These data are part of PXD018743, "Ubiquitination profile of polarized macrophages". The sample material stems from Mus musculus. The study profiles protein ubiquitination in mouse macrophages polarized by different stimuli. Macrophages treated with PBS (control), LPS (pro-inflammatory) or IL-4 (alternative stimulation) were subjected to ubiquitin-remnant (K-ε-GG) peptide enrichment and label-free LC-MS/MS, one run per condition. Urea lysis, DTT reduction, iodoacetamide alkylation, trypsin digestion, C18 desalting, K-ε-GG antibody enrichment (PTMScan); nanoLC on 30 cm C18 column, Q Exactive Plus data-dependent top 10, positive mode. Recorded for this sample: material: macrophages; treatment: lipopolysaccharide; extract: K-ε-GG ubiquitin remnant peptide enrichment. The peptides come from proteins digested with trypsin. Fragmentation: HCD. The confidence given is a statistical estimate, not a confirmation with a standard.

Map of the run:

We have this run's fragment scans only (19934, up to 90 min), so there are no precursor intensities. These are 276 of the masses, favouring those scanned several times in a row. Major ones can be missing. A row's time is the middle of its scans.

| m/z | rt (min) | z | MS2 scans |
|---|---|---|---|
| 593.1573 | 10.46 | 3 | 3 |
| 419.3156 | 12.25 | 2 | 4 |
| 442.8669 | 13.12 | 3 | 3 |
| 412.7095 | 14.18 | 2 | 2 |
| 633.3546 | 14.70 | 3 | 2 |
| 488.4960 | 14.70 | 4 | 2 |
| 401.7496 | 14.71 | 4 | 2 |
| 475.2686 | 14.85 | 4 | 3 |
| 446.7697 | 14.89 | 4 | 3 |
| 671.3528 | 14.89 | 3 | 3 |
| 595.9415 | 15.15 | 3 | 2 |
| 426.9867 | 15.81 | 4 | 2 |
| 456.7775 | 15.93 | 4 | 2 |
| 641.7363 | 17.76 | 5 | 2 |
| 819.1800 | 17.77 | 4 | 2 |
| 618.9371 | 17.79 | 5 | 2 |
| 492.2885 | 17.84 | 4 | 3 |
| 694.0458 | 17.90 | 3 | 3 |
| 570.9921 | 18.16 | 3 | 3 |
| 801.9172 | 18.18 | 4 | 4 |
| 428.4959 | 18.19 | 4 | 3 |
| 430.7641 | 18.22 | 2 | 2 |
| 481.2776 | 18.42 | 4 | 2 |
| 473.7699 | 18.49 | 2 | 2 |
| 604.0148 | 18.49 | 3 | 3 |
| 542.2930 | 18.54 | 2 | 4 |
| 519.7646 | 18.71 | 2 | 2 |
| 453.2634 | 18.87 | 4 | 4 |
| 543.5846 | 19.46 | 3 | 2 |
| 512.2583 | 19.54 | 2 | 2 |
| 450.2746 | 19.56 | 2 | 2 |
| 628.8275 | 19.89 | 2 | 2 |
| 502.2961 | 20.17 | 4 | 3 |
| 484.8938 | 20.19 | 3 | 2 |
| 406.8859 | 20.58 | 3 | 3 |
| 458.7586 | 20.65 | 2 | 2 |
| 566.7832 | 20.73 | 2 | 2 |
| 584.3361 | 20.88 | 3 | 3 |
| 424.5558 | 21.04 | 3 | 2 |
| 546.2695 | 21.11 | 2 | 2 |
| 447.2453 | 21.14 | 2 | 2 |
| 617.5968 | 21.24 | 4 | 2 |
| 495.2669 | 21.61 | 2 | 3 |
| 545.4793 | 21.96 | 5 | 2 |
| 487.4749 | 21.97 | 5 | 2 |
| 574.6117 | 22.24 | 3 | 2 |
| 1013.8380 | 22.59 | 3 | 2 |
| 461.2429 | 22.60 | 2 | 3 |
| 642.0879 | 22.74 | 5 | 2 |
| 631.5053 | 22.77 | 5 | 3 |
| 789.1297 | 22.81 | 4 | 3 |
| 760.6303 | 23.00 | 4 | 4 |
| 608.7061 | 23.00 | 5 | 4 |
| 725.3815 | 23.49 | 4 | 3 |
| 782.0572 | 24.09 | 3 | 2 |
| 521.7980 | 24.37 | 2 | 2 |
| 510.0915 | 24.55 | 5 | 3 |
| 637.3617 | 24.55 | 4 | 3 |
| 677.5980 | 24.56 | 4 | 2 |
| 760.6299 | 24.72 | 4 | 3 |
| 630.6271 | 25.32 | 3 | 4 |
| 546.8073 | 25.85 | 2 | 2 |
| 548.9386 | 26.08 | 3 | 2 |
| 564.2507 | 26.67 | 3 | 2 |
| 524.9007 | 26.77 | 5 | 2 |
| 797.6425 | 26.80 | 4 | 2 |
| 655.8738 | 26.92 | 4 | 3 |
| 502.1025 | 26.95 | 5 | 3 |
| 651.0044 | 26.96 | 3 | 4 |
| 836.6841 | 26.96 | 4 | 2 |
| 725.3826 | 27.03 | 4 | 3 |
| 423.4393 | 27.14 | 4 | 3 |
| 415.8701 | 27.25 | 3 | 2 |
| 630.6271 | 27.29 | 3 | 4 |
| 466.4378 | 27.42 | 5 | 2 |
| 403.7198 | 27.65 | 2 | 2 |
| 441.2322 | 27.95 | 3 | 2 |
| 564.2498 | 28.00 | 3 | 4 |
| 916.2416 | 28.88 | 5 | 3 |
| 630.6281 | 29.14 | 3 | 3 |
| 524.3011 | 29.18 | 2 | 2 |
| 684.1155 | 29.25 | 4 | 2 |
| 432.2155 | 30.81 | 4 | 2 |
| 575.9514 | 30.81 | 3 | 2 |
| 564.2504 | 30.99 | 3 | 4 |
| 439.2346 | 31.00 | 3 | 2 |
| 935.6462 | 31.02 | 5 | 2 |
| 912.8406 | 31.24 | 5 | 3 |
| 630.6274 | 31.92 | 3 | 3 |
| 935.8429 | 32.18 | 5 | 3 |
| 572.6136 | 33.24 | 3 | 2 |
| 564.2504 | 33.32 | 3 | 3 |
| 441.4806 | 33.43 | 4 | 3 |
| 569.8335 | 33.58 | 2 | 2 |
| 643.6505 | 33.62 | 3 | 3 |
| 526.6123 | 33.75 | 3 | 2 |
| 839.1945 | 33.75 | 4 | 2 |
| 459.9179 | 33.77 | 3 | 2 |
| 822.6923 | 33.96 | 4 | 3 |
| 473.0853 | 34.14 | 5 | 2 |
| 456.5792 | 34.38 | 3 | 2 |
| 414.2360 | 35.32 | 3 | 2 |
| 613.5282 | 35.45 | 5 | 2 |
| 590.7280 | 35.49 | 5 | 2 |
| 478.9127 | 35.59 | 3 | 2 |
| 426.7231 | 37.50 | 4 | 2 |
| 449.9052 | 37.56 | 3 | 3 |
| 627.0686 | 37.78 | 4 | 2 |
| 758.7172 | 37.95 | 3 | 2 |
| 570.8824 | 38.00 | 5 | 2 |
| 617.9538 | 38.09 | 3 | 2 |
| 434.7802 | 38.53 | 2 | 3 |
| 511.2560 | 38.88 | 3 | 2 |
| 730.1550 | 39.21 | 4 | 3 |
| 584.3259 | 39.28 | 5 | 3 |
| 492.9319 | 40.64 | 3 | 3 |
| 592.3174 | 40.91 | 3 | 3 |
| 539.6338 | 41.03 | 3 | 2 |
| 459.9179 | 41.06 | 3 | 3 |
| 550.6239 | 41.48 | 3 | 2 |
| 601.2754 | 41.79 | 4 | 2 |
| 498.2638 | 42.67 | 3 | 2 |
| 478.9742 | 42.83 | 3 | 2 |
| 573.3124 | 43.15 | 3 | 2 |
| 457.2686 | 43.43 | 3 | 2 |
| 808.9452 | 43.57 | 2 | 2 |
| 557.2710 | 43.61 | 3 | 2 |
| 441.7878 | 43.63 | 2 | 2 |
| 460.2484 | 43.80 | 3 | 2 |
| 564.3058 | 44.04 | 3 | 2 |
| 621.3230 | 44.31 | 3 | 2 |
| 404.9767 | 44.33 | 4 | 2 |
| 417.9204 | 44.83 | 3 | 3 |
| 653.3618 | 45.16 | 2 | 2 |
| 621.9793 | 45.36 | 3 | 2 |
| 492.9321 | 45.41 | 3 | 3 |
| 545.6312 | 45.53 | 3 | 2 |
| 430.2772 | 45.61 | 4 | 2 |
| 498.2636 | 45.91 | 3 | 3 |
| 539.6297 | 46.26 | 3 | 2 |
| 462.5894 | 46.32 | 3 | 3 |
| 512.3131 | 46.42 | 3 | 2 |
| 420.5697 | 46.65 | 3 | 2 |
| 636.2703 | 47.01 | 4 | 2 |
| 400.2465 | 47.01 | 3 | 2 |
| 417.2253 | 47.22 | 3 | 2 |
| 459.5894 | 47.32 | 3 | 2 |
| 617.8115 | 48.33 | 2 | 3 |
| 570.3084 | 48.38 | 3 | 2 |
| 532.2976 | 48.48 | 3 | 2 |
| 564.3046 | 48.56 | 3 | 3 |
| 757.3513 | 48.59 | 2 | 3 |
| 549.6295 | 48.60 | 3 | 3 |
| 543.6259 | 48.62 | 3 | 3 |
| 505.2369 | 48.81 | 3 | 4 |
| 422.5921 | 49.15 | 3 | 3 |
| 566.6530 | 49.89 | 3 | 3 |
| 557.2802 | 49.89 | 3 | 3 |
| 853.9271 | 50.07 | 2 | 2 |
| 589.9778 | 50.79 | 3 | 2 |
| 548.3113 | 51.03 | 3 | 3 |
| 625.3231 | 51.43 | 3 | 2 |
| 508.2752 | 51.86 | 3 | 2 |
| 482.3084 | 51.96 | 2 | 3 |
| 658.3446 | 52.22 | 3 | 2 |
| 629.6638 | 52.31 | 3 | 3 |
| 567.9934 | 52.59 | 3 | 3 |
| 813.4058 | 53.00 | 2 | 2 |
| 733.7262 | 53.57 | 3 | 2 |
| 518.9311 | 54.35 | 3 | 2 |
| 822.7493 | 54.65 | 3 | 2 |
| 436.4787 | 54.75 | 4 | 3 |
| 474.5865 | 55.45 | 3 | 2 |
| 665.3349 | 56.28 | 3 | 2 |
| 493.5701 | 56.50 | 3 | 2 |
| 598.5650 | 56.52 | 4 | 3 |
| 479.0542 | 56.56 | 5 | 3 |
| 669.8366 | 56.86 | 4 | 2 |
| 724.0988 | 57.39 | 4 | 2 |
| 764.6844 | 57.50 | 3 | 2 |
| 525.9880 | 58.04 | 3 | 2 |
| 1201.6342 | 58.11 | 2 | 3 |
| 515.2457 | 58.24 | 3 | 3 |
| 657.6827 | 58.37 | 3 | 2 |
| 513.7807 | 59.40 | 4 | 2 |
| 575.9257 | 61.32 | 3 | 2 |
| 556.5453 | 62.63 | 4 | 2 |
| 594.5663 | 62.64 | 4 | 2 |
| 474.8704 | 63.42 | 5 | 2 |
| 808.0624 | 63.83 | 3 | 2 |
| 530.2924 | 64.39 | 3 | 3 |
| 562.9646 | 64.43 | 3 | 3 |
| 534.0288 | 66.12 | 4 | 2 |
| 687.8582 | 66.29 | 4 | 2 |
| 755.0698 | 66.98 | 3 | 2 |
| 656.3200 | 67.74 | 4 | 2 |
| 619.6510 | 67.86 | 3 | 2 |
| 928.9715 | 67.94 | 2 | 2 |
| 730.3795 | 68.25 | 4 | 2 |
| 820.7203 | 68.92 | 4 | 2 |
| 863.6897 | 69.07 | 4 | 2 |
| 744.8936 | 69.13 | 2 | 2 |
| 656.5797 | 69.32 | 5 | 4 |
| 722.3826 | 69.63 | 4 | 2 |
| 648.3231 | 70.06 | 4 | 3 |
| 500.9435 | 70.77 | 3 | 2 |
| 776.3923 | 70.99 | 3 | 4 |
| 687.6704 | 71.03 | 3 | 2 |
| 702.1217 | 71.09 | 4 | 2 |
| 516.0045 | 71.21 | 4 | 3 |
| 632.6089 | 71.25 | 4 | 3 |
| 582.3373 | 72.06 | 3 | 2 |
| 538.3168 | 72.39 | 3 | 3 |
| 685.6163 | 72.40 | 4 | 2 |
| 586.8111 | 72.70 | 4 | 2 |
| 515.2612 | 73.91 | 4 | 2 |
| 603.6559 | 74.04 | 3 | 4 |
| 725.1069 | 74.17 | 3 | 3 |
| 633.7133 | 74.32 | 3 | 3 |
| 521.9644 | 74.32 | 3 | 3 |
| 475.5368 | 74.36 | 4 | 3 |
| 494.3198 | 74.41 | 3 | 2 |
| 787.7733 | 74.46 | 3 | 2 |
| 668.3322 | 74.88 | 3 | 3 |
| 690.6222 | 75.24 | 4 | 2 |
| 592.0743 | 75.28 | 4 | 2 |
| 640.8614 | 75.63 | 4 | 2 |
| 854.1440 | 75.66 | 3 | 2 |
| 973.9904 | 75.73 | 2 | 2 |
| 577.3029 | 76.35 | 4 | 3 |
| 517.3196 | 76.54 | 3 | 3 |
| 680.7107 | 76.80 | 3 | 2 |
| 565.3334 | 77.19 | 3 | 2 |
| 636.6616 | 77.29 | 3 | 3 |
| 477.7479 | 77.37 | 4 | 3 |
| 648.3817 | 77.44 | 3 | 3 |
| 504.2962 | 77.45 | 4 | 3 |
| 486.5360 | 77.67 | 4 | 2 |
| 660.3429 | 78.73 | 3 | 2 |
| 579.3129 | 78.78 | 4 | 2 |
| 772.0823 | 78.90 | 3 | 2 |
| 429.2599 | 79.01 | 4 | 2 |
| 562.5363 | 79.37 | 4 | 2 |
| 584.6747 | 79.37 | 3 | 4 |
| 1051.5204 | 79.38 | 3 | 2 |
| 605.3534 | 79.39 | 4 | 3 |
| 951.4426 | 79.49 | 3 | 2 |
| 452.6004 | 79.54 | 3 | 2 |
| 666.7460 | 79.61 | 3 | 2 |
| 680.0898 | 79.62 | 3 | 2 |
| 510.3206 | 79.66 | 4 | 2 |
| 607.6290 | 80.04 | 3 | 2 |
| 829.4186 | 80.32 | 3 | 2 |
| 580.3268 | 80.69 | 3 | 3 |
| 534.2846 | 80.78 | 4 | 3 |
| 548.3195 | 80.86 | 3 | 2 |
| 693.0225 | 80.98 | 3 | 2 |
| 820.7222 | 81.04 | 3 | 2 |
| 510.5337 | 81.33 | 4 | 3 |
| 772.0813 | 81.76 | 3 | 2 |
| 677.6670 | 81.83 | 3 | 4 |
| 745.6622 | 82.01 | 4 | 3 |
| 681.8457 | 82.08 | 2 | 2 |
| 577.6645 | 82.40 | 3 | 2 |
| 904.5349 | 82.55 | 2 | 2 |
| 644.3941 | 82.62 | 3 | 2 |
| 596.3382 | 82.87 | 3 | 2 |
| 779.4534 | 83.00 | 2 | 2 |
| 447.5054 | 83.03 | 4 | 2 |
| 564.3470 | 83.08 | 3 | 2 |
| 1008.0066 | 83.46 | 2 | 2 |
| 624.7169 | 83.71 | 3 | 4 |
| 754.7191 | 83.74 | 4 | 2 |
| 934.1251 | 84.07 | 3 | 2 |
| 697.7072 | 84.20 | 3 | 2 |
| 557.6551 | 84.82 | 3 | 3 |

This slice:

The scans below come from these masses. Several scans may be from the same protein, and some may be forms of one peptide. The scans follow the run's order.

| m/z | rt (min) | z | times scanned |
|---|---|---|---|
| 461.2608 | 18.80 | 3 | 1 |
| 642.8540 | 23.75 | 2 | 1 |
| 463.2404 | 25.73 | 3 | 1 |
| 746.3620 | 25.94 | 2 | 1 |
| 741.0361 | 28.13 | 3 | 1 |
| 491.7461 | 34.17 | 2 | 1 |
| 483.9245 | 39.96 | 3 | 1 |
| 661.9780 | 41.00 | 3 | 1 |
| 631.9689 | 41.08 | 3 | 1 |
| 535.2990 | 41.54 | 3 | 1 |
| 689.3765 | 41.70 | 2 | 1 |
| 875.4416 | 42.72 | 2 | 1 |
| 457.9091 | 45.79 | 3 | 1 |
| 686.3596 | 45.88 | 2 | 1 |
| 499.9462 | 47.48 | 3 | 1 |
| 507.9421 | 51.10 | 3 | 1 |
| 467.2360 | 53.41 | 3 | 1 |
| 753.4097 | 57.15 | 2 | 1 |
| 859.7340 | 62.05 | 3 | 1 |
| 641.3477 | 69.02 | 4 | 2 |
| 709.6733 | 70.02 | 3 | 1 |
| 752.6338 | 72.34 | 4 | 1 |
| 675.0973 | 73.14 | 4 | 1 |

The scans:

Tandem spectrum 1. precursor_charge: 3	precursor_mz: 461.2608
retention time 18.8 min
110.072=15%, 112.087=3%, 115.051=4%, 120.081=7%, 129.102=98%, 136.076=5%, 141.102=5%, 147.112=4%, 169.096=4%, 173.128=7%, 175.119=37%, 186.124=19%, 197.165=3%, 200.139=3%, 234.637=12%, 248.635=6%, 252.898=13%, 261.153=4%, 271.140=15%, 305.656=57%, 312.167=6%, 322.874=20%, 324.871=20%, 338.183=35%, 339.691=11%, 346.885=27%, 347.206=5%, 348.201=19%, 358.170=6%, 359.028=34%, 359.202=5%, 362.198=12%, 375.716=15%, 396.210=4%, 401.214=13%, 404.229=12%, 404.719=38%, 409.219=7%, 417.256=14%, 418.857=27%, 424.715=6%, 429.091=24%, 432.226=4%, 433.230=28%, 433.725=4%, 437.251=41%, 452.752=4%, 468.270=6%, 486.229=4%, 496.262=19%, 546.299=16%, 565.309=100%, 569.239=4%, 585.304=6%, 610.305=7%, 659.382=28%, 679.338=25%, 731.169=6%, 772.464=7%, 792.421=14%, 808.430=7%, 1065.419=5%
Best hit: RTTHNIIEK(gg)R [almost certain, 99%]
Protein: Sterol regulatory element-binding protein 2 (Srebf2, Q3U1N2)
Identified fragments: 305.656 [b5²⁺], 175.119 [y1], 659.382 [y4], 496.262 [b4], 546.299 [y3], 110.072 [immonium H], 417.256 [y2], 362.198 [b6²⁺], 772.464 [y5], 610.305 [b5], 468.270 [a4], 248.635 [b4²⁺], 359.202 [b3], 112.087 [immonium R-NH3]

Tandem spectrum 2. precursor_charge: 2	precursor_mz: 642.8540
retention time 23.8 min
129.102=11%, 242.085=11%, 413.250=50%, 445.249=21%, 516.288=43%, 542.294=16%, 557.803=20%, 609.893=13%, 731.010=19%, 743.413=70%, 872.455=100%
Best hit: LGK(gg)EVQAAQAR [almost certain, 99%]
Protein: Apolipoprotein E (Apoe, P08226)
Identified fragments: 872.455 [y8], 743.413 [y7], 413.250 [b3], 516.288 [y5], 445.249 [y4], 557.803 [y9²⁺], 542.294 [b4]

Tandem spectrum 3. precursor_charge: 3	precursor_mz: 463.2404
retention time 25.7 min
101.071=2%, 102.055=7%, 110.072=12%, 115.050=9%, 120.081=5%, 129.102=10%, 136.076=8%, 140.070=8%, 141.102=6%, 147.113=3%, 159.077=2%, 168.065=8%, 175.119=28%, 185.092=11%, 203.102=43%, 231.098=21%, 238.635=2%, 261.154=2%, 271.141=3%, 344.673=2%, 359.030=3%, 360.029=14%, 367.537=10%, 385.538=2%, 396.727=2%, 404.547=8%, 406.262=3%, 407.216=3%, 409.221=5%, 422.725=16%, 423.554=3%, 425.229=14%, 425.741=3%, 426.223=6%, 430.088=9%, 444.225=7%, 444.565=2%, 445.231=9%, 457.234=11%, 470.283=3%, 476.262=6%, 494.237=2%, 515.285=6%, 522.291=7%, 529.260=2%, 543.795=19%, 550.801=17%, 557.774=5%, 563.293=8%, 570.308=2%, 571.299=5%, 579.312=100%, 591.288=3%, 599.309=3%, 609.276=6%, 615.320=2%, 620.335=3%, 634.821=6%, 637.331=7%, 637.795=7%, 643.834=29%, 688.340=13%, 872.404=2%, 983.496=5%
Best hit: TEAK(gg)RPPGFDR [almost certain, 99%]
Protein: Dolichyl-diphosphooligosaccharide--protein glycosyltransferase subunit STT3A (Stt3a, P46978)
Identified fragments: 579.312 [y9²⁺], 203.102 [a2], 643.834 [y10²⁺], 175.119 [y1], 231.098 [b2], 543.795 [y8²⁺], 422.725 [y7²⁺], 688.340 [y6], 457.234 [precursor-H2O³⁺], 102.055 [immonium E], 120.081 [immonium F], 591.288 [y5], 470.283 [AK(gg)R internal], 494.237 [y4], 570.308 [y9-H2O²⁺], 344.673 [y6²⁺]

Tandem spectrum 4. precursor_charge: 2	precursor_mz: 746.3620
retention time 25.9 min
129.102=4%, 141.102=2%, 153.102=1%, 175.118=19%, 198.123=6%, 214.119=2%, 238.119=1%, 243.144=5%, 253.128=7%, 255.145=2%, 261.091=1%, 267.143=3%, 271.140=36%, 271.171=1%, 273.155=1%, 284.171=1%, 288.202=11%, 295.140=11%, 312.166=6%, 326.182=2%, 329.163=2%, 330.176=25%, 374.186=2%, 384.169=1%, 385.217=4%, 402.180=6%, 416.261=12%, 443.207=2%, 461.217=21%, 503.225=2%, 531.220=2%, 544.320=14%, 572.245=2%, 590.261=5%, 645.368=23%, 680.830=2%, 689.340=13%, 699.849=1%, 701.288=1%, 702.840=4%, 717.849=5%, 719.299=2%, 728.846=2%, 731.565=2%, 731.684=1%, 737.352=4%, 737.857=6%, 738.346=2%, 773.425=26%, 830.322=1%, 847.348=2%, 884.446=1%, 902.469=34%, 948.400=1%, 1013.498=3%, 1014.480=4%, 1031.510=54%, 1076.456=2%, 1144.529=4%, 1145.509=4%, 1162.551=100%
Best hit: SK(gg)MEEQTQQIR [almost certain, 99%]
Protein: Apolipoprotein E (Apoe, P08226)
Identified fragments: 1162.551 [y9], 1031.510 [y8], 902.469 [y7], 773.425 [y6], 330.176 [b2], 645.368 [y5], 461.217 [b3], 175.118 [y1], 544.320 [y4], 416.261 [y3], 288.202 [y2], 737.857 [precursor-NH3²⁺], 312.166 [b2-H2O], 590.261 [b4], 702.840 [y10²⁺], 1144.529 [y9-H2O], 1014.480 [y8-NH3], 737.352 [precursor-H2O²⁺], 1013.498 [y8-H2O], 572.245 [b4-H2O], 503.225 [K(gg)ME internal], 443.207 [b3-H2O], 719.299 [b5], 374.186 [K(gg)M internal], 1076.456 [b8], 261.091 [ME internal], 701.288 [b5-H2O], 948.400 [b7]

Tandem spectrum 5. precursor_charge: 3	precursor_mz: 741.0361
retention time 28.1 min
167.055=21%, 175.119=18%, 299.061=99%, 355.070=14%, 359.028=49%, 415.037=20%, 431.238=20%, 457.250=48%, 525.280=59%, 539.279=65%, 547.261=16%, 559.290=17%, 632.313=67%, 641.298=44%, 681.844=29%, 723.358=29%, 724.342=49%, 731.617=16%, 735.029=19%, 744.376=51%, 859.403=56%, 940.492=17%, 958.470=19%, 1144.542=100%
Best hit: RPTQNTK(gg)HGEVDTWPGQR [highly likely, 90%]
Protein: Sterol regulatory element-binding protein 2 (Srebf2, Q3U1N2)
Identified fragments: 1144.542 [y10], 632.313 [b10²⁺], 539.279 [b8²⁺], 859.403 [y7], 744.376 [y6], 457.250 [y4], 641.298 [y11²⁺], 681.844 [b11²⁺], 735.029 [precursor-H2O³⁺], 958.470 [y8], 175.119 [y1], 940.492 [b7]

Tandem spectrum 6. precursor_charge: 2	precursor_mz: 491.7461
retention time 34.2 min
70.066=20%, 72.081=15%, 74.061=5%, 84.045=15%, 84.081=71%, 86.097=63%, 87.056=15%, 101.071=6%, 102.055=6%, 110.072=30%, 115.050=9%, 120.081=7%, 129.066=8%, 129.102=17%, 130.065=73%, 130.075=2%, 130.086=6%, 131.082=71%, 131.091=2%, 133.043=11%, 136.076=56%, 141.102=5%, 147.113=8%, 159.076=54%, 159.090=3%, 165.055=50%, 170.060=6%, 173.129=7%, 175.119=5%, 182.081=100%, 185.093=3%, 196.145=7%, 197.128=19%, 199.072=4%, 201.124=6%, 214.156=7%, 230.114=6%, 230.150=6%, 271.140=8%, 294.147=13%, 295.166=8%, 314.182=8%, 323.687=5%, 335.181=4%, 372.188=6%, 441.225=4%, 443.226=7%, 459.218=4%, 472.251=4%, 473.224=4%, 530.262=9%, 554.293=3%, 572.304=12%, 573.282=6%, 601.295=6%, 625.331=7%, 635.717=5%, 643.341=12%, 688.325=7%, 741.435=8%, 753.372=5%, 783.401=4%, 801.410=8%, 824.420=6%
Best hit: SAAK(gg)ESLY [almost certain, 99%]
Protein: Sterol regulatory element-binding protein 2 (Srebf2, Q3U1N2)
Identified fragments: 182.081 [y1], 131.082 [a2], 86.097 [immonium L/I], 136.076 [immonium Y], 159.076 [b2], 84.045 [immonium E-H2O], 572.304 [K(gg)ESL internal], 801.410 [b7], 314.182 [AK(gg) internal], 295.166 [y2], 173.129 [SL-CO internal], 443.226 [AK(gg)E internal], 688.325 [b6], 230.114 [b3], 372.188 [K(gg)E internal], 601.295 [b5], 824.420 [y6], 102.055 [immonium E], 201.124 [SL internal], 753.372 [y5], 472.251 [b4], 783.401 [b7-H2O], 459.218 [K(gg)ES internal]

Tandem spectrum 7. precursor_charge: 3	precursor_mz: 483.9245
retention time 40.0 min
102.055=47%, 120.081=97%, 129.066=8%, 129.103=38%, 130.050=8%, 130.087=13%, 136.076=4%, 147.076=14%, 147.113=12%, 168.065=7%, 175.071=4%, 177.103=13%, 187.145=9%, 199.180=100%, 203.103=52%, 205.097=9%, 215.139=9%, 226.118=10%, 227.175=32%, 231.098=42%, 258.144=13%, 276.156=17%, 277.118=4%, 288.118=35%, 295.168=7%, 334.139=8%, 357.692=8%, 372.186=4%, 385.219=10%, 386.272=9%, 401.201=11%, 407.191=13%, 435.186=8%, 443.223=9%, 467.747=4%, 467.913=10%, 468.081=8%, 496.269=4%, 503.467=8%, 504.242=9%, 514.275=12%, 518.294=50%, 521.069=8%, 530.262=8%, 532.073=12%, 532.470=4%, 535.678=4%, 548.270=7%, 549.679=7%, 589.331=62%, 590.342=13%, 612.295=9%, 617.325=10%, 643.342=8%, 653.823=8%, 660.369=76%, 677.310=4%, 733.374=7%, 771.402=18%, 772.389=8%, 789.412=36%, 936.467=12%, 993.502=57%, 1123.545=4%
Best hit: IITEGFEAAK(gg)EK [almost certain, 99%]
Protein: T-complex protein 1 subunit zeta (Cct6a, P80317)
Identified fragments: 199.180 [a2], 120.081 [immonium F], 660.369 [y5], 589.331 [y4], 993.502 [y8], 203.103 [TE-CO internal], 518.294 [y3], 102.055 [immonium E], 231.098 [TE internal], 129.103 [y1-H2O], 789.412 [y6], 288.118 [TEG internal], 227.175 [b2], 771.402 [y6-H2O], 276.156 [y2], 177.103 [GF-CO internal], 130.087 [y1-NH3], 258.144 [y2-H2O], 147.113 [y1], 401.201 [ITEG internal], 385.219 [AAK(gg) internal], 215.139 [IT internal], 187.145 [IT-CO internal], 612.295 [y10²⁺], 443.223 [AK(gg)E internal], 205.097 [GF internal], 334.139 [EGF internal], 643.342 [b6-H2O], 435.186 [TEGF internal], 772.389 [b7-H2O], 295.168 [y4²⁺], 372.186 [K(gg)E internal], 277.118 [FE internal]

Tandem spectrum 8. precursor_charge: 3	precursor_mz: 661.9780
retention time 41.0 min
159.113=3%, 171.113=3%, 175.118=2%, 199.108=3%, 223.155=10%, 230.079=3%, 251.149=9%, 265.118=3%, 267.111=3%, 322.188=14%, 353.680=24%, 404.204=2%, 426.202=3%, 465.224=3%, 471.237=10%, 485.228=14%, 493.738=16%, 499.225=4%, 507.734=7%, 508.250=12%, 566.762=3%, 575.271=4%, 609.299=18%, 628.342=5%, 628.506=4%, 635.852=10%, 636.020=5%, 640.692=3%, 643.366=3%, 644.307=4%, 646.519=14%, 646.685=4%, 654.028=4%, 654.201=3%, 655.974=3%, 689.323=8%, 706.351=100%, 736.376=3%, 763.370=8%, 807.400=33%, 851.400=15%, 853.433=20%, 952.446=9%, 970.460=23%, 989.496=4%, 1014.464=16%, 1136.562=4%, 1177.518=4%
Best hit: HIK(gg)ENDYYTPTGEFR [almost certain, 99%]
Protein: Dolichyl-diphosphooligosaccharide--protein glycosyltransferase subunit STT3A (Stt3a, P46978)
Identified fragments: 706.351 [y6], 807.400 [y7], 353.680 [y6²⁺], 970.460 [y8], 609.299 [y5], 1014.464 [b7], 851.400 [b6], 322.188 [y2], 508.250 [y4], 223.155 [a2], 251.149 [b2], 952.446 [y8-H2O], 689.323 [y6-NH3], 507.734 [b7²⁺], 499.225 [b7-NH3²⁺], 1177.518 [b8], 199.108 [TP internal], 655.974 [precursor-H2O³⁺], 265.118 [YT internal], 736.376 [b5], 171.113 [TP-CO internal], 426.202 [b6²⁺], 404.204 [y7²⁺], 175.118 [y1]

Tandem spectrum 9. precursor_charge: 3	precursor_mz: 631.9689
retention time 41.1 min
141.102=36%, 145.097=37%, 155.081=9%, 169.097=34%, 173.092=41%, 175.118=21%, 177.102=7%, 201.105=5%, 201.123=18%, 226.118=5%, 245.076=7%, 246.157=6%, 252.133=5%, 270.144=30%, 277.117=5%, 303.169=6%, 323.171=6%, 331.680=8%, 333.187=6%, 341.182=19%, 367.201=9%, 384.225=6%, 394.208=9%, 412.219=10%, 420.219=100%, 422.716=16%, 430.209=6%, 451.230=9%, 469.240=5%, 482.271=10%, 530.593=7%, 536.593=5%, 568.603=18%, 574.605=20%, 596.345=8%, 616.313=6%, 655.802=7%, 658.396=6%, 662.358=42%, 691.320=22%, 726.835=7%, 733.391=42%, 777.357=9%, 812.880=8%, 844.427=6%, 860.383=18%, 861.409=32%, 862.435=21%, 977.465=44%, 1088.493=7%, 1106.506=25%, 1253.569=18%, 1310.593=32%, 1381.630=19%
Best hit: ATPATAAGFEDEAK(gg)SSAR [almost certain, 99%]
Protein: Sterol regulatory element-binding protein 2 (Srebf2, Q3U1N2)
Identified fragments: 420.219 [y4], 977.465 [y8], 662.358 [y5], 733.391 [y6], 173.092 [b2], 145.097 [a2], 141.102 [PA-CO internal], 169.097 [PA internal], 861.409 [y16²⁺], 1310.593 [y11], 270.144 [b3], 1106.506 [y9], 691.320 [y12²⁺], 862.435 [y7], 175.118 [y1], 574.605 [y16³⁺], 1381.630 [y12], 341.182 [b4], 1253.569 [y10], 860.383 [b17²⁺], 422.716 [y7-H2O²⁺], 412.219 [PATAA internal], 367.201 [y6²⁺], 777.357 [y14²⁺], 155.081 [b2-H2O], 812.880 [y15²⁺], 331.680 [y5²⁺], 726.835 [y13²⁺], 655.802 [y11²⁺], 1088.493 [y9-H2O], 245.076 [ED internal], 333.187 [y3], 844.427 [y7-H2O], 246.157 [y2], 323.171 [b4-H2O], 277.117 [FE internal], 252.133 [b3-H2O], 469.240 [PATAAG internal]

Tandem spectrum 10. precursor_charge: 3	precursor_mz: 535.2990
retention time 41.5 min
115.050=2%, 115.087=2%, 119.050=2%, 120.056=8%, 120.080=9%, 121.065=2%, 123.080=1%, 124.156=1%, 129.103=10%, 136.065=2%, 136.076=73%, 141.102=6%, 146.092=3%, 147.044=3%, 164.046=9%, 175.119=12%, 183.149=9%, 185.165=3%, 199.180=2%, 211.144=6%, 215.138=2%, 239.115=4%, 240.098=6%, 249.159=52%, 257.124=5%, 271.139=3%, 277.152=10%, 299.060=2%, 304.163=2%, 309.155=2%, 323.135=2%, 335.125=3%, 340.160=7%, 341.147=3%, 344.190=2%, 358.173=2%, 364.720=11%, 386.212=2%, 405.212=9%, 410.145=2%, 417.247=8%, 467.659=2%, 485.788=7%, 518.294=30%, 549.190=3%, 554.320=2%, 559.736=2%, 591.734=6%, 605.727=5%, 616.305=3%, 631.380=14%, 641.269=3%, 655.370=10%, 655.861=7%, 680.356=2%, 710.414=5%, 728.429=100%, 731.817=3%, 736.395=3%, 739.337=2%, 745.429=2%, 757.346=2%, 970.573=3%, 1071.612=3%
Best hit: YIQQTK(gg)PLTLER [almost certain, 99%]
Protein: Cleavage and polyadenylation specificity factor subunit 5 (Nudt21, Q9CQF3)
Identified fragments: 728.429 [y6], 136.076 [immonium Y], 249.159 [a2], 518.294 [y4], 631.380 [y5], 175.119 [y1], 364.720 [y6²⁺], 655.370 [y10-H2O²⁺], 277.152 [b2], 405.212 [b3], 183.149 [PL-CO internal], 417.247 [y3], 655.861 [y10-NH3²⁺], 340.160 [QQT-H2O internal], 485.788 [y7²⁺], 211.144 [PL internal], 710.414 [y6-H2O], 257.124 [QQ internal], 616.305 [b5-H2O], 970.573 [y7], 1071.612 [y8], 554.320 [PLTLE internal], 215.138 [LT internal], 304.163 [y2], 344.190 [TK(gg) internal], 358.173 [QQT internal]

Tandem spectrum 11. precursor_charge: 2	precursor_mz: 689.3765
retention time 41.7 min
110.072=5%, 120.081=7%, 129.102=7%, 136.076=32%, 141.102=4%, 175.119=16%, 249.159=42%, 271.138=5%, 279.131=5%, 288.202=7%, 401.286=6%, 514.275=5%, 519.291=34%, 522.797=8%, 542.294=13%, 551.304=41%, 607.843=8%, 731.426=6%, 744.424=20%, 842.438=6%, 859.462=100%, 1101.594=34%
Best hit: IYK(gg)VKDLDNR [about even, 55%] / anything else [about even, 45%]
Protein: Dolichyl-diphosphooligosaccharide--protein glycosyltransferase subunit STT3A (Stt3a, P46978), if the peptide is right
Identified fragments: 859.462 [y7], 249.159 [a2], 551.304 [y8²⁺], 519.291 [b3], 1101.594 [y8], 136.076 [immonium Y], 175.119 [y1], 542.294 [y8-H2O²⁺], 842.438 [y7-NH3]

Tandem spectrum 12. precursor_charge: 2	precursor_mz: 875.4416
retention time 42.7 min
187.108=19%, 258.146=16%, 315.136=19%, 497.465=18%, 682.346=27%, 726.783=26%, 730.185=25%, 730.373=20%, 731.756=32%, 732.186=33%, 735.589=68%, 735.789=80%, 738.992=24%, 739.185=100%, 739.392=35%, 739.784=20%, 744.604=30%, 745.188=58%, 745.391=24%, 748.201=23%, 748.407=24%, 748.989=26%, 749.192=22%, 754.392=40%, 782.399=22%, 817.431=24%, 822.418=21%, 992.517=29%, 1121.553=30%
Best hit: SVAEK(gg)EAVANFTNQK [highly likely, 90%]
Protein: BMP-2-inducible protein kinase (Bmp2k, Q91Z96)
Identified fragments: 1121.553 [y10], 992.517 [y9], 682.346 [y11²⁺], 782.399 [y13²⁺], 822.418 [y7], 187.108 [b2], 258.146 [b3]

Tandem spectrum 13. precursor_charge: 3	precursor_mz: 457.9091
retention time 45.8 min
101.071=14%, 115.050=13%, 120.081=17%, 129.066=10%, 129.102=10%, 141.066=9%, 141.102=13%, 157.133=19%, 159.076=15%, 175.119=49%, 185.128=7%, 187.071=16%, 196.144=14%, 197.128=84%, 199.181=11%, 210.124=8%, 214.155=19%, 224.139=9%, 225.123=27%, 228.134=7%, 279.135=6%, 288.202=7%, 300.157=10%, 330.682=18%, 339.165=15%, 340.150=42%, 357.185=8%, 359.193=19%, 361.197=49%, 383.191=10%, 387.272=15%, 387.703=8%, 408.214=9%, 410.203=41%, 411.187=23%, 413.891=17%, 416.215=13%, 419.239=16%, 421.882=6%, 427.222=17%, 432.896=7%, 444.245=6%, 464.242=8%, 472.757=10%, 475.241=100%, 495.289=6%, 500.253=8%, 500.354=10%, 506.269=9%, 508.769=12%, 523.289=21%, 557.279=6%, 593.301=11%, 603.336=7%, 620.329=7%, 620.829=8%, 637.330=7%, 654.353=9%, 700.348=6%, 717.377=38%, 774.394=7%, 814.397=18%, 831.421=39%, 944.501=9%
Best hit: QLDALNK(gg)NWR [almost certain, 99%]
Protein: Aldo-keto reductase family 1 member A1 (Akr1a1, Q9JII6)
Identified fragments: 475.241 [y3], 361.197 [y2], 175.119 [y1], 340.150 [b3-NH3], 410.203 [b4-H2O], 831.421 [y5], 717.377 [y4], 225.123 [b2-NH3], 411.187 [b4-NH3], 523.289 [b5-H2O], 214.155 [a2], 359.193 [y4²⁺], 157.133 [AL-CO internal], 814.397 [y5-NH3], 187.071 [DA internal], 159.076 [DA-CO internal], 339.165 [b3-H2O], 101.071 [a1], 416.215 [y5²⁺], 472.757 [y6²⁺], 300.157 [LDA internal], 506.269 [b8²⁺], 224.139 [b2-H2O], 944.501 [y6], 464.242 [y6-NH3²⁺], 357.185 [NK(gg) internal], 637.330 [b6-H2O], 228.134 [LN internal], 185.128 [AL internal], 700.348 [y4-NH3], 557.279 [y8-NH3²⁺]

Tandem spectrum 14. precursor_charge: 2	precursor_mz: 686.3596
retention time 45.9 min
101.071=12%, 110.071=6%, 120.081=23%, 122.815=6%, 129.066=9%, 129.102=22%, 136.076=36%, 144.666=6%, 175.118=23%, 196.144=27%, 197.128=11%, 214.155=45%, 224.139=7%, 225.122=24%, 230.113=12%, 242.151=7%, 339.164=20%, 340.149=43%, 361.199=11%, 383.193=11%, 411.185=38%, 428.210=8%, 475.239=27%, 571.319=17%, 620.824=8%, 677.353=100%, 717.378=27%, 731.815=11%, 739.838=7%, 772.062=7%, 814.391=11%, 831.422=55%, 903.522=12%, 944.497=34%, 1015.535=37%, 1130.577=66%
The same neutral mass as scan 13, in a different charge state and at about the same time. Recurring here: scan 13's y1, y2, y3, y4, y5 and y6.
Best hit: QLDALNK(gg)NWR [almost certain, 99%]
Protein: Aldo-keto reductase family 1 member A1 (Akr1a1, Q9JII6)
Identified fragments: 677.353 [precursor-H2O²⁺], 1130.577 [y8], 831.422 [y5], 214.155 [a2], 340.149 [b3-NH3], 411.185 [b4-NH3], 1015.535 [y7], 944.497 [y6], 475.239 [y3], 717.378 [y4], 225.122 [b2-NH3], 175.118 [y1], 339.164 [b3-H2O], 101.071 [a1], 814.391 [y5-NH3], 361.199 [y2], 428.210 [b4], 224.139 [b2-H2O], 242.151 [b2]

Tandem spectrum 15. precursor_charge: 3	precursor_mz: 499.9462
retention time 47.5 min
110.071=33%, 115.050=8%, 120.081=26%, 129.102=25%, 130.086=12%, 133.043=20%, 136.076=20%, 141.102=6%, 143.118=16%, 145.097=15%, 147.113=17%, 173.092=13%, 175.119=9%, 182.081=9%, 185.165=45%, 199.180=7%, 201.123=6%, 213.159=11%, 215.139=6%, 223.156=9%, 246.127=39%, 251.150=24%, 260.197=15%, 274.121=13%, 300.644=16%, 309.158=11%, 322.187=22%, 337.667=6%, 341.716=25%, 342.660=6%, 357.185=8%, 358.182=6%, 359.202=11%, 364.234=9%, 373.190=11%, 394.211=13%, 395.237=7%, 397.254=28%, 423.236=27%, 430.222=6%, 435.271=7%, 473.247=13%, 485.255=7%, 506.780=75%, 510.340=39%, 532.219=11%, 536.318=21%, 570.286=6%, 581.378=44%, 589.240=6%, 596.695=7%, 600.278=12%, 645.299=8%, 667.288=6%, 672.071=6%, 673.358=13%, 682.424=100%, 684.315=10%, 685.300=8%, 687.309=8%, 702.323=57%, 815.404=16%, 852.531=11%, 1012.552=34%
Best hit: VIC(cam)IPK(gg)SINPSR [almost certain, 98%]
Protein: Aldo-keto reductase family 1 member A1 (Akr1a1, Q9JII6)
Identified fragments: 506.780 [y8²⁺], 185.165 [a2], 1012.552 [y8], 133.043 [immonium C(cam)], 473.247 [y4], 673.358 [y6], 359.202 [y3], 373.190 [b3], 213.159 [b2], 175.119 [y1]

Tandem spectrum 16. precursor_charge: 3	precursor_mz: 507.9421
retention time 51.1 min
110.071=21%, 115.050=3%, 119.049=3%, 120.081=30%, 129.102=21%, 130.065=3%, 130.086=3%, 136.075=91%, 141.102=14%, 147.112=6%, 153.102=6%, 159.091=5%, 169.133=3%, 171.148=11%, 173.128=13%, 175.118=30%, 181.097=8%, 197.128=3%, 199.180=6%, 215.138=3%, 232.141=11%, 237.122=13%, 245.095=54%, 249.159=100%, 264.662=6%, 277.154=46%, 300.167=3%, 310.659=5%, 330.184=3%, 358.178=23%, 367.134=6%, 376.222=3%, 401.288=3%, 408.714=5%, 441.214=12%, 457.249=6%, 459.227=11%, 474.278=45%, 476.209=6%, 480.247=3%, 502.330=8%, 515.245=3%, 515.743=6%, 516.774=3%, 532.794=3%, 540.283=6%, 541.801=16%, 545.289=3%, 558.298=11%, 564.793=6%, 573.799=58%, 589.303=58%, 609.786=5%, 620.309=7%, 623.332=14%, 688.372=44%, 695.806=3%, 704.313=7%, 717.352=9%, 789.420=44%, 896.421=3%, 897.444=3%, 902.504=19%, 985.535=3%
Best hit: YIVPM(ox)ITVDGK(gg)R [almost certain, 99%]
Protein: Aldo-keto reductase family 1 member A1 (Akr1a1, Q9JII6)
Identified fragments: 249.159 [a2], 136.075 [immonium Y], 573.799 [y9²⁺], 589.303 [y4], 245.095 [PM(ox) internal], 277.154 [b2], 474.278 [y3], 688.372 [y5], 789.420 [y6], 175.118 [y1], 358.178 [PM(ox)I internal], 902.504 [y7], 541.801 [y9-CH4SO²⁺], 623.332 [y10²⁺], 558.298 [PM(ox)ITV internal], 459.227 [PM(ox)IT internal], 620.309 [b5], 564.793 [y9-H2O²⁺], 457.249 [y3-NH3], 197.128 [VP internal], 215.138 [IT internal], 985.535 [y8-CH4SO], 300.167 [GK(gg) internal], 169.133 [VP-CO internal], 376.222 [b3]

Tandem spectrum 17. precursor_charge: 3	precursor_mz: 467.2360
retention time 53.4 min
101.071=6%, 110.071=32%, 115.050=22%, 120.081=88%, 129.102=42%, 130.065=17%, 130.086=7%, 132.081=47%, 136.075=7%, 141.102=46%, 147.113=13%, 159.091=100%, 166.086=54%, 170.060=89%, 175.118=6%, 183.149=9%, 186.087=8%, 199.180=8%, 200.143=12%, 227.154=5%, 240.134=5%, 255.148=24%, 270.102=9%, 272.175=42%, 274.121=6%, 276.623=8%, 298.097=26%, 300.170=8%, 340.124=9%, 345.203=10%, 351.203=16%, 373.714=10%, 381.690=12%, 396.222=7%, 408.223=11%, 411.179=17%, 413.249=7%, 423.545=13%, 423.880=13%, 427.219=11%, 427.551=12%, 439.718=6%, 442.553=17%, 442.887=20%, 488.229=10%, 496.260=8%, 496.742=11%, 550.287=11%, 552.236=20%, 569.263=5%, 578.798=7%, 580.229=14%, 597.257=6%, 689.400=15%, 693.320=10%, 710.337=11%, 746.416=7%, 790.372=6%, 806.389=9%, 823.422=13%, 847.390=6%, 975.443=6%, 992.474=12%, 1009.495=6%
Best hit: WLC(cam)HPLGQK(gg)F [more likely than not, 70%] / anything else [less likely, 30%]
Protein: Sterol regulatory element-binding protein 2 (Srebf2, Q3U1N2), if the peptide is right
Identified fragments: 159.091 [immonium W], 120.081 [immonium F], 166.086 [y1], 272.175 [a2], 110.071 [immonium H], 411.179 [LC(cam)H internal], 992.474 [b8], 496.742 [b8²⁺], 408.223 [y2], 488.229 [b8-NH3²⁺], 300.170 [b2], 396.222 [PLGQ internal], 975.443 [b8-NH3], 101.071 [immonium Q], 597.257 [b4], 569.263 [a4]

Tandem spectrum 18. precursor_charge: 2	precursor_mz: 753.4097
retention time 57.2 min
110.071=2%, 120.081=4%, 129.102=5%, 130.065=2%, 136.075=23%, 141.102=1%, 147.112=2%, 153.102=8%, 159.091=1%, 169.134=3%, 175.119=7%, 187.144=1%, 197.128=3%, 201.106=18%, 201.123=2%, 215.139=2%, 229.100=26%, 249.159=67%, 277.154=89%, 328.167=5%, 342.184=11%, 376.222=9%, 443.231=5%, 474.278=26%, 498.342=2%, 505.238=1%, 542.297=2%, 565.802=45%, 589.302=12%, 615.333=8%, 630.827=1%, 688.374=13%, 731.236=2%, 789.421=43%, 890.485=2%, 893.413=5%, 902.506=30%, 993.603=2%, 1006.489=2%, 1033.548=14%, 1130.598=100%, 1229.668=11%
Relative to scan 16, this peptide measures about 16.00 Da lighter. The peaks in common include that scan's b2, b3, y1, y3, y4, y5, y6 and y7. Moved by the same mass, divided by the ion's charge: scan 16's y9²⁺ to 565.802, y10²⁺ to 615.333.
Best hit: YIVPMITVDGK(gg)R [almost certain, 99%]
Protein: Aldo-keto reductase family 1 member A1 (Akr1a1, Q9JII6)
Identified fragments: 1130.598 [y9], 277.154 [b2], 249.159 [a2], 565.802 [y9²⁺], 789.421 [y6], 902.506 [y7], 474.278 [y3], 229.100 [PM internal], 136.075 [immonium Y], 201.106 [PM-CO internal], 1033.548 [y8], 688.374 [y5], 589.302 [y4], 342.184 [PMI internal], 1229.668 [y10], 376.222 [b3], 615.333 [y10²⁺], 175.119 [y1], 443.231 [PMIT internal], 328.167 [VPM internal], 197.128 [VP internal], 169.134 [VP-CO internal], 201.123 [TV internal], 215.139 [IT internal], 542.297 [PMITV internal], 187.144 [IT-CO internal]

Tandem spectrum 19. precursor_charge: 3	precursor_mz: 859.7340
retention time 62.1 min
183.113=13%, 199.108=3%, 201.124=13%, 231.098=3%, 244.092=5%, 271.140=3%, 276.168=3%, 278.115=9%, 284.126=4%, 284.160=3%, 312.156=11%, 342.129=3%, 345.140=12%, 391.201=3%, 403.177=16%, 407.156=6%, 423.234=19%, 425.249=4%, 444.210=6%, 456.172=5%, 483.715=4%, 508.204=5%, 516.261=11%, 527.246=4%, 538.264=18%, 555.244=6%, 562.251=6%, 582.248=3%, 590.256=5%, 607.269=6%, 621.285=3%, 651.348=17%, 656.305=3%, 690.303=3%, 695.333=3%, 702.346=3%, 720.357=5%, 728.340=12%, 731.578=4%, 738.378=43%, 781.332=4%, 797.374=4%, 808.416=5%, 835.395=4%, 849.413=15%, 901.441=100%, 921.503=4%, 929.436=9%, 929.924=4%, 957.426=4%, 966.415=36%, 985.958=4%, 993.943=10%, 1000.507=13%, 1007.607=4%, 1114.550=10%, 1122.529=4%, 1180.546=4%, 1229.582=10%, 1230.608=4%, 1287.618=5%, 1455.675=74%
Best hit: VTENYLC(cam)K(gg)PEDNVYSIDFTR [almost certain, 99%]
Protein: Protein unc-119 homolog B (Unc119b, Q8C4B4)
Identified fragments: 901.441 [y7], 1455.675 [y12], 738.378 [y6], 423.234 [y3], 538.264 [y4], 651.348 [y5], 403.177 [C(cam)K(gg) internal], 849.413 [y13²⁺], 201.124 [b2], 183.113 [b2-H2O], 1000.507 [y8], 345.140 [TEN internal], 728.340 [y12²⁺], 516.261 [LC(cam)K(gg) internal], 312.156 [b3-H2O], 1229.582 [y10], 1114.550 [y9], 929.436 [y14²⁺], 278.115 [NY internal], 444.210 [b4], 555.244 [PEDNV internal], 607.269 [b5], 407.156 [ENY internal], 508.204 [TENY internal], 456.172 [PEDN internal], 720.357 [b6], 244.092 [EN internal], 1122.529 [b8], 985.958 [y15²⁺], 231.098 [TE internal], 391.201 [NYL internal], 702.346 [b6-H2O], 342.129 [PED internal], 276.168 [y2]

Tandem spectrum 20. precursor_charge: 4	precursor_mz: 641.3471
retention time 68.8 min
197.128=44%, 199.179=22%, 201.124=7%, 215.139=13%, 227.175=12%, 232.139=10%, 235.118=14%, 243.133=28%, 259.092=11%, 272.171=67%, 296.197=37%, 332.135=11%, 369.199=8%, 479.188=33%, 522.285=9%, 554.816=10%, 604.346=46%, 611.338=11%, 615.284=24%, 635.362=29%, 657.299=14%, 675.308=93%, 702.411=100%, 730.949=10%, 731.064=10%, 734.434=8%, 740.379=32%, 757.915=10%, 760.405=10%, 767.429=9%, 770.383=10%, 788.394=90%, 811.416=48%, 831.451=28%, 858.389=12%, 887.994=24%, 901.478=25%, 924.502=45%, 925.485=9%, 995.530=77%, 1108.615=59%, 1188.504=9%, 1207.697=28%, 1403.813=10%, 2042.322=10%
Best hit: HPDEPVLLEEPVVLALAEK(gg)HGR [almost certain, 99%]
Protein: Aldo-keto reductase family 1 member A1 (Akr1a1, Q9JII6)
Identified fragments: 702.411 [y12²⁺], 675.308 [b6], 788.394 [b7], 995.530 [y8], 1108.615 [y9], 811.416 [y6], 604.346 [y10²⁺], 924.502 [y7], 197.128 [PV internal], 296.197 [PVV internal], 479.188 [b4], 740.379 [y5], 831.451 [y14²⁺], 243.133 [LE internal], 1207.697 [y10], 901.478 [b8], 887.994 [y15²⁺], 199.179 [LL-CO internal], 657.299 [b6-H2O], 235.118 [b2], 215.139 [LE-CO internal], 227.175 [LL internal], 332.135 [b3-H2O], 259.092 [EE internal], 611.338 [y4], 232.139 [y2], 554.816 [y9²⁺], 770.383 [b7-H2O], 1403.813 [y12], 757.915 [y13-H2O²⁺], 369.199 [y3]

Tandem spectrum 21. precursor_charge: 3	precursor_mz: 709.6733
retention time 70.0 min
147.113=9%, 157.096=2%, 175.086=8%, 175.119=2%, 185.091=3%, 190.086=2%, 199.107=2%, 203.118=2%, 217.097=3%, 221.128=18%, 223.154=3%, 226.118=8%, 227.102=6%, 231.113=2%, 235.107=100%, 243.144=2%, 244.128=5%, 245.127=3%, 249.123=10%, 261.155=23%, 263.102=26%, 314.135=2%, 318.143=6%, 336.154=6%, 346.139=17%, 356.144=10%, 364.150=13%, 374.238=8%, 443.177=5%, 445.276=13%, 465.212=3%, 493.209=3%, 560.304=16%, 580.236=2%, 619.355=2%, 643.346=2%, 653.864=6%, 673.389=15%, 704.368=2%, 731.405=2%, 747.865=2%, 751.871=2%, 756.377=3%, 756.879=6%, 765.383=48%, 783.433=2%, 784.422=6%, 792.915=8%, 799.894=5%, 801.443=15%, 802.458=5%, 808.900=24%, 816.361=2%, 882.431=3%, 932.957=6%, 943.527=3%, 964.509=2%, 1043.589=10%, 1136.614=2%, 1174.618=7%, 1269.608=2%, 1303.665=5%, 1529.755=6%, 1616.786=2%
Best hit: DFTFSPEEMK(gg)QLDALNK [almost certain, 99%]
Protein: Aldo-keto reductase family 1 member A1 (Akr1a1, Q9JII6)
Identified fragments: 235.107 [a2], 765.383 [y12²⁺], 263.102 [b2], 808.900 [y13²⁺], 261.155 [y2], 221.128 [FT-CO internal], 346.139 [b3-H2O], 560.304 [y5], 673.389 [y6], 801.443 [y7], 445.276 [y4], 364.150 [b3], 249.123 [FT internal], 1043.589 [y8], 356.144 [PEE internal], 147.113 [y1], 374.238 [y3], 1174.618 [y9], 932.957 [y15²⁺], 336.154 [a3], 227.102 [PE internal], 756.879 [y12-NH3²⁺], 1529.755 [y12], 784.422 [y7-NH3], 1303.665 [y10], 443.177 [SPEE internal], 244.128 [y2-NH3], 799.894 [y13-H2O²⁺], 882.431 [y14²⁺], 185.091 [SP internal], 493.209 [b4-H2O], 756.377 [y12-H2O²⁺], 1616.786 [y13], 157.096 [SP-CO internal], 199.107 [PE-CO internal], 783.433 [y7-H2O], 243.144 [y2-H2O], 314.135 [SPE internal], 231.113 [FT-H2O internal], 580.236 [b5-H2O]

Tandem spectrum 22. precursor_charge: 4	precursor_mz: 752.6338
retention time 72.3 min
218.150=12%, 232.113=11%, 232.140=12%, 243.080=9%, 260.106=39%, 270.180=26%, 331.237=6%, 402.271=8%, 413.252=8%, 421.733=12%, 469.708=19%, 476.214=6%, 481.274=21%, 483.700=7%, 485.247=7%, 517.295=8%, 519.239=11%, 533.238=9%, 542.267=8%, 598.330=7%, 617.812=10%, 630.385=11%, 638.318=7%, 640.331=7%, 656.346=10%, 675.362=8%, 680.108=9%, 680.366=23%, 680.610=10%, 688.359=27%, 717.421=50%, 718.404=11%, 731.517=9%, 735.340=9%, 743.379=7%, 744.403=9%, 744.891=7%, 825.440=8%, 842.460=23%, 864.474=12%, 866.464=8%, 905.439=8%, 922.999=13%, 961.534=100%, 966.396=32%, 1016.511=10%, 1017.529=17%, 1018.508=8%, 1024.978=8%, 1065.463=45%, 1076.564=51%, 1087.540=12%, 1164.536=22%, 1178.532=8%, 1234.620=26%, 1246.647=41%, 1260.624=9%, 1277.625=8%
Best hit: VC(cam)GDSDKGFVVINQK(gg)GIDPFSLDALAK [almost certain, 99%]
Protein: T-complex protein 1 subunit zeta (Cct6a, P80317)
Identified fragments: 961.534 [y9], 1076.564 [y10], 717.421 [y7], 1065.463 [b10], 1246.647 [y12], 260.106 [b2], 966.396 [b9], 1164.536 [b11], 481.274 [y9²⁺], 864.474 [y8], 218.150 [y2], 630.385 [y6], 232.113 [a2], 533.238 [b10²⁺], 402.271 [y4], 542.267 [NQK(gg)G internal], 517.295 [y5], 413.252 [K(gg)GI internal], 1277.625 [b12], 485.247 [NQK(gg) internal], 483.700 [b9²⁺], 598.330 [INQK(gg) internal], 331.237 [y3]

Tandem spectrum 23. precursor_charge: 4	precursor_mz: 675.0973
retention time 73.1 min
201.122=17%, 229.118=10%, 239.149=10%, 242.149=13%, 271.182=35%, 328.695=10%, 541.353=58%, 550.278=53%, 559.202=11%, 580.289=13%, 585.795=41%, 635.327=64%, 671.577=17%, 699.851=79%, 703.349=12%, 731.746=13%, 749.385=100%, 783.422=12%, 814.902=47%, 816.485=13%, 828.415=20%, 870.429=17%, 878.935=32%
Best hit: SAQDK(gg)ALLQMVEVAGAAEDDPLRR [highly likely, 90%]
Protein: Anion exchange protein 2 (Slc4a2, P13808)
Identified fragments: 749.385 [y14²⁺], 699.851 [y13²⁺], 635.327 [y12²⁺], 541.353 [y4], 550.278 [y10²⁺], 814.902 [y15²⁺], 585.795 [y11²⁺], 271.182 [y4²⁺], 878.935 [y16²⁺], 828.415 [b7], 201.122 [VE-CO internal], 870.429 [y16-NH3²⁺], 242.149 [LQ internal], 328.695 [y5²⁺], 229.118 [VE internal]

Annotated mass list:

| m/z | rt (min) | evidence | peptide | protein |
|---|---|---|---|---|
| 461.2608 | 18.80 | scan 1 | RTTHNIIEK(gg)R | Srebf2 |
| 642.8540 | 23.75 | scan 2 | LGK(gg)EVQAAQAR | Apoe |
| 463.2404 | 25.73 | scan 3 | TEAK(gg)RPPGFDR | Stt3a |
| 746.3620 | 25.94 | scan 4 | SK(gg)MEEQTQQIR | Apoe |
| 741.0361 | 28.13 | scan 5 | RPTQNTK(gg)HGEVDTWPGQR | Srebf2 |
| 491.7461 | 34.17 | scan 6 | SAAK(gg)ESLY | Srebf2 |
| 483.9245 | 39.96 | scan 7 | IITEGFEAAK(gg)EK | Cct6a |
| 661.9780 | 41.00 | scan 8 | HIK(gg)ENDYYTPTGEFR | Stt3a |
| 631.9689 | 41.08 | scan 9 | ATPATAAGFEDEAK(gg)SSAR | Srebf2 |
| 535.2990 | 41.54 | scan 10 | YIQQTK(gg)PLTLER | Nudt21 |
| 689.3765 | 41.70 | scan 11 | IYK(gg)VKDLDNR (uncertain) | Stt3a, if the peptide is right |
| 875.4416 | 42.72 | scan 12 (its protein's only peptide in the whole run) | SVAEK(gg)EAVANFTNQK | Bmp2k (rests on one peptide) |
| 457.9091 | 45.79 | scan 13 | QLDALNK(gg)NWR | Akr1a1 |
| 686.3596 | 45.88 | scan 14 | QLDALNK(gg)NWR | Akr1a1 |
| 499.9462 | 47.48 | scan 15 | VIC(cam)IPK(gg)SINPSR | Akr1a1 |
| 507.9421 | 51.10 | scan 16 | YIVPM(ox)ITVDGK(gg)R | Akr1a1 |
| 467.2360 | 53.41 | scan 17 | WLC(cam)HPLGQK(gg)F (uncertain) | Srebf2, if the peptide is right |
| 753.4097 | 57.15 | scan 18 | YIVPMITVDGK(gg)R | Akr1a1 |
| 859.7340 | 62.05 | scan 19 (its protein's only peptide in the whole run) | VTENYLC(cam)K(gg)PEDNVYSIDFTR | Unc119b (rests on one peptide) |
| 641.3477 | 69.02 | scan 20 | HPDEPVLLEEPVVLALAEK(gg)HGR | Akr1a1 |
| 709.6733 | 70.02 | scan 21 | DFTFSPEEMK(gg)QLDALNK | Akr1a1 |
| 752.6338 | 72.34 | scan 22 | VC(cam)GDSDKGFVVINQK(gg)GIDPFSLDALAK | Cct6a |
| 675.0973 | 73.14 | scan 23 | SAQDK(gg)ALLQMVEVAGAAEDDPLRR | Slc4a2 |

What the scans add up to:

- Scans 1, 5, 6 and 9: 4 peptides of Sterol regulatory element-binding protein 2 (Srebf2, Q3U1N2). These scans cover residues 321-330, 636-653, 768-775 and 1050-1067 of its 1130 residues. Scan 17 may belong here too.
- Scans 2 and 4: 2 peptides of Apolipoprotein E (Apoe, P08226). These scans cover residues 103-113 and 251-261 of its 311 residues.
- Scans 3 and 8: 2 peptides of Dolichyl-diphosphooligosaccharide--protein glycosyltransferase subunit STT3A (Stt3a, P46978). These scans cover residues 611-625 and 652-662 of its 705 residues. Scan 11 may belong here too.
- Scans 7 and 22: 2 peptides of T-complex protein 1 subunit zeta (Cct6a, P80317). These scans cover residues 118-129 and 281-307 of its 531 residues.
- Scans 13, 14, 15, 16, 18, 20 and 21: 5 peptides of Aldo-keto reductase family 1 member A1 (Akr1a1, Q9JII6). These scans cover residues 222-243, 258-269 and 278-309 of its 325 residues.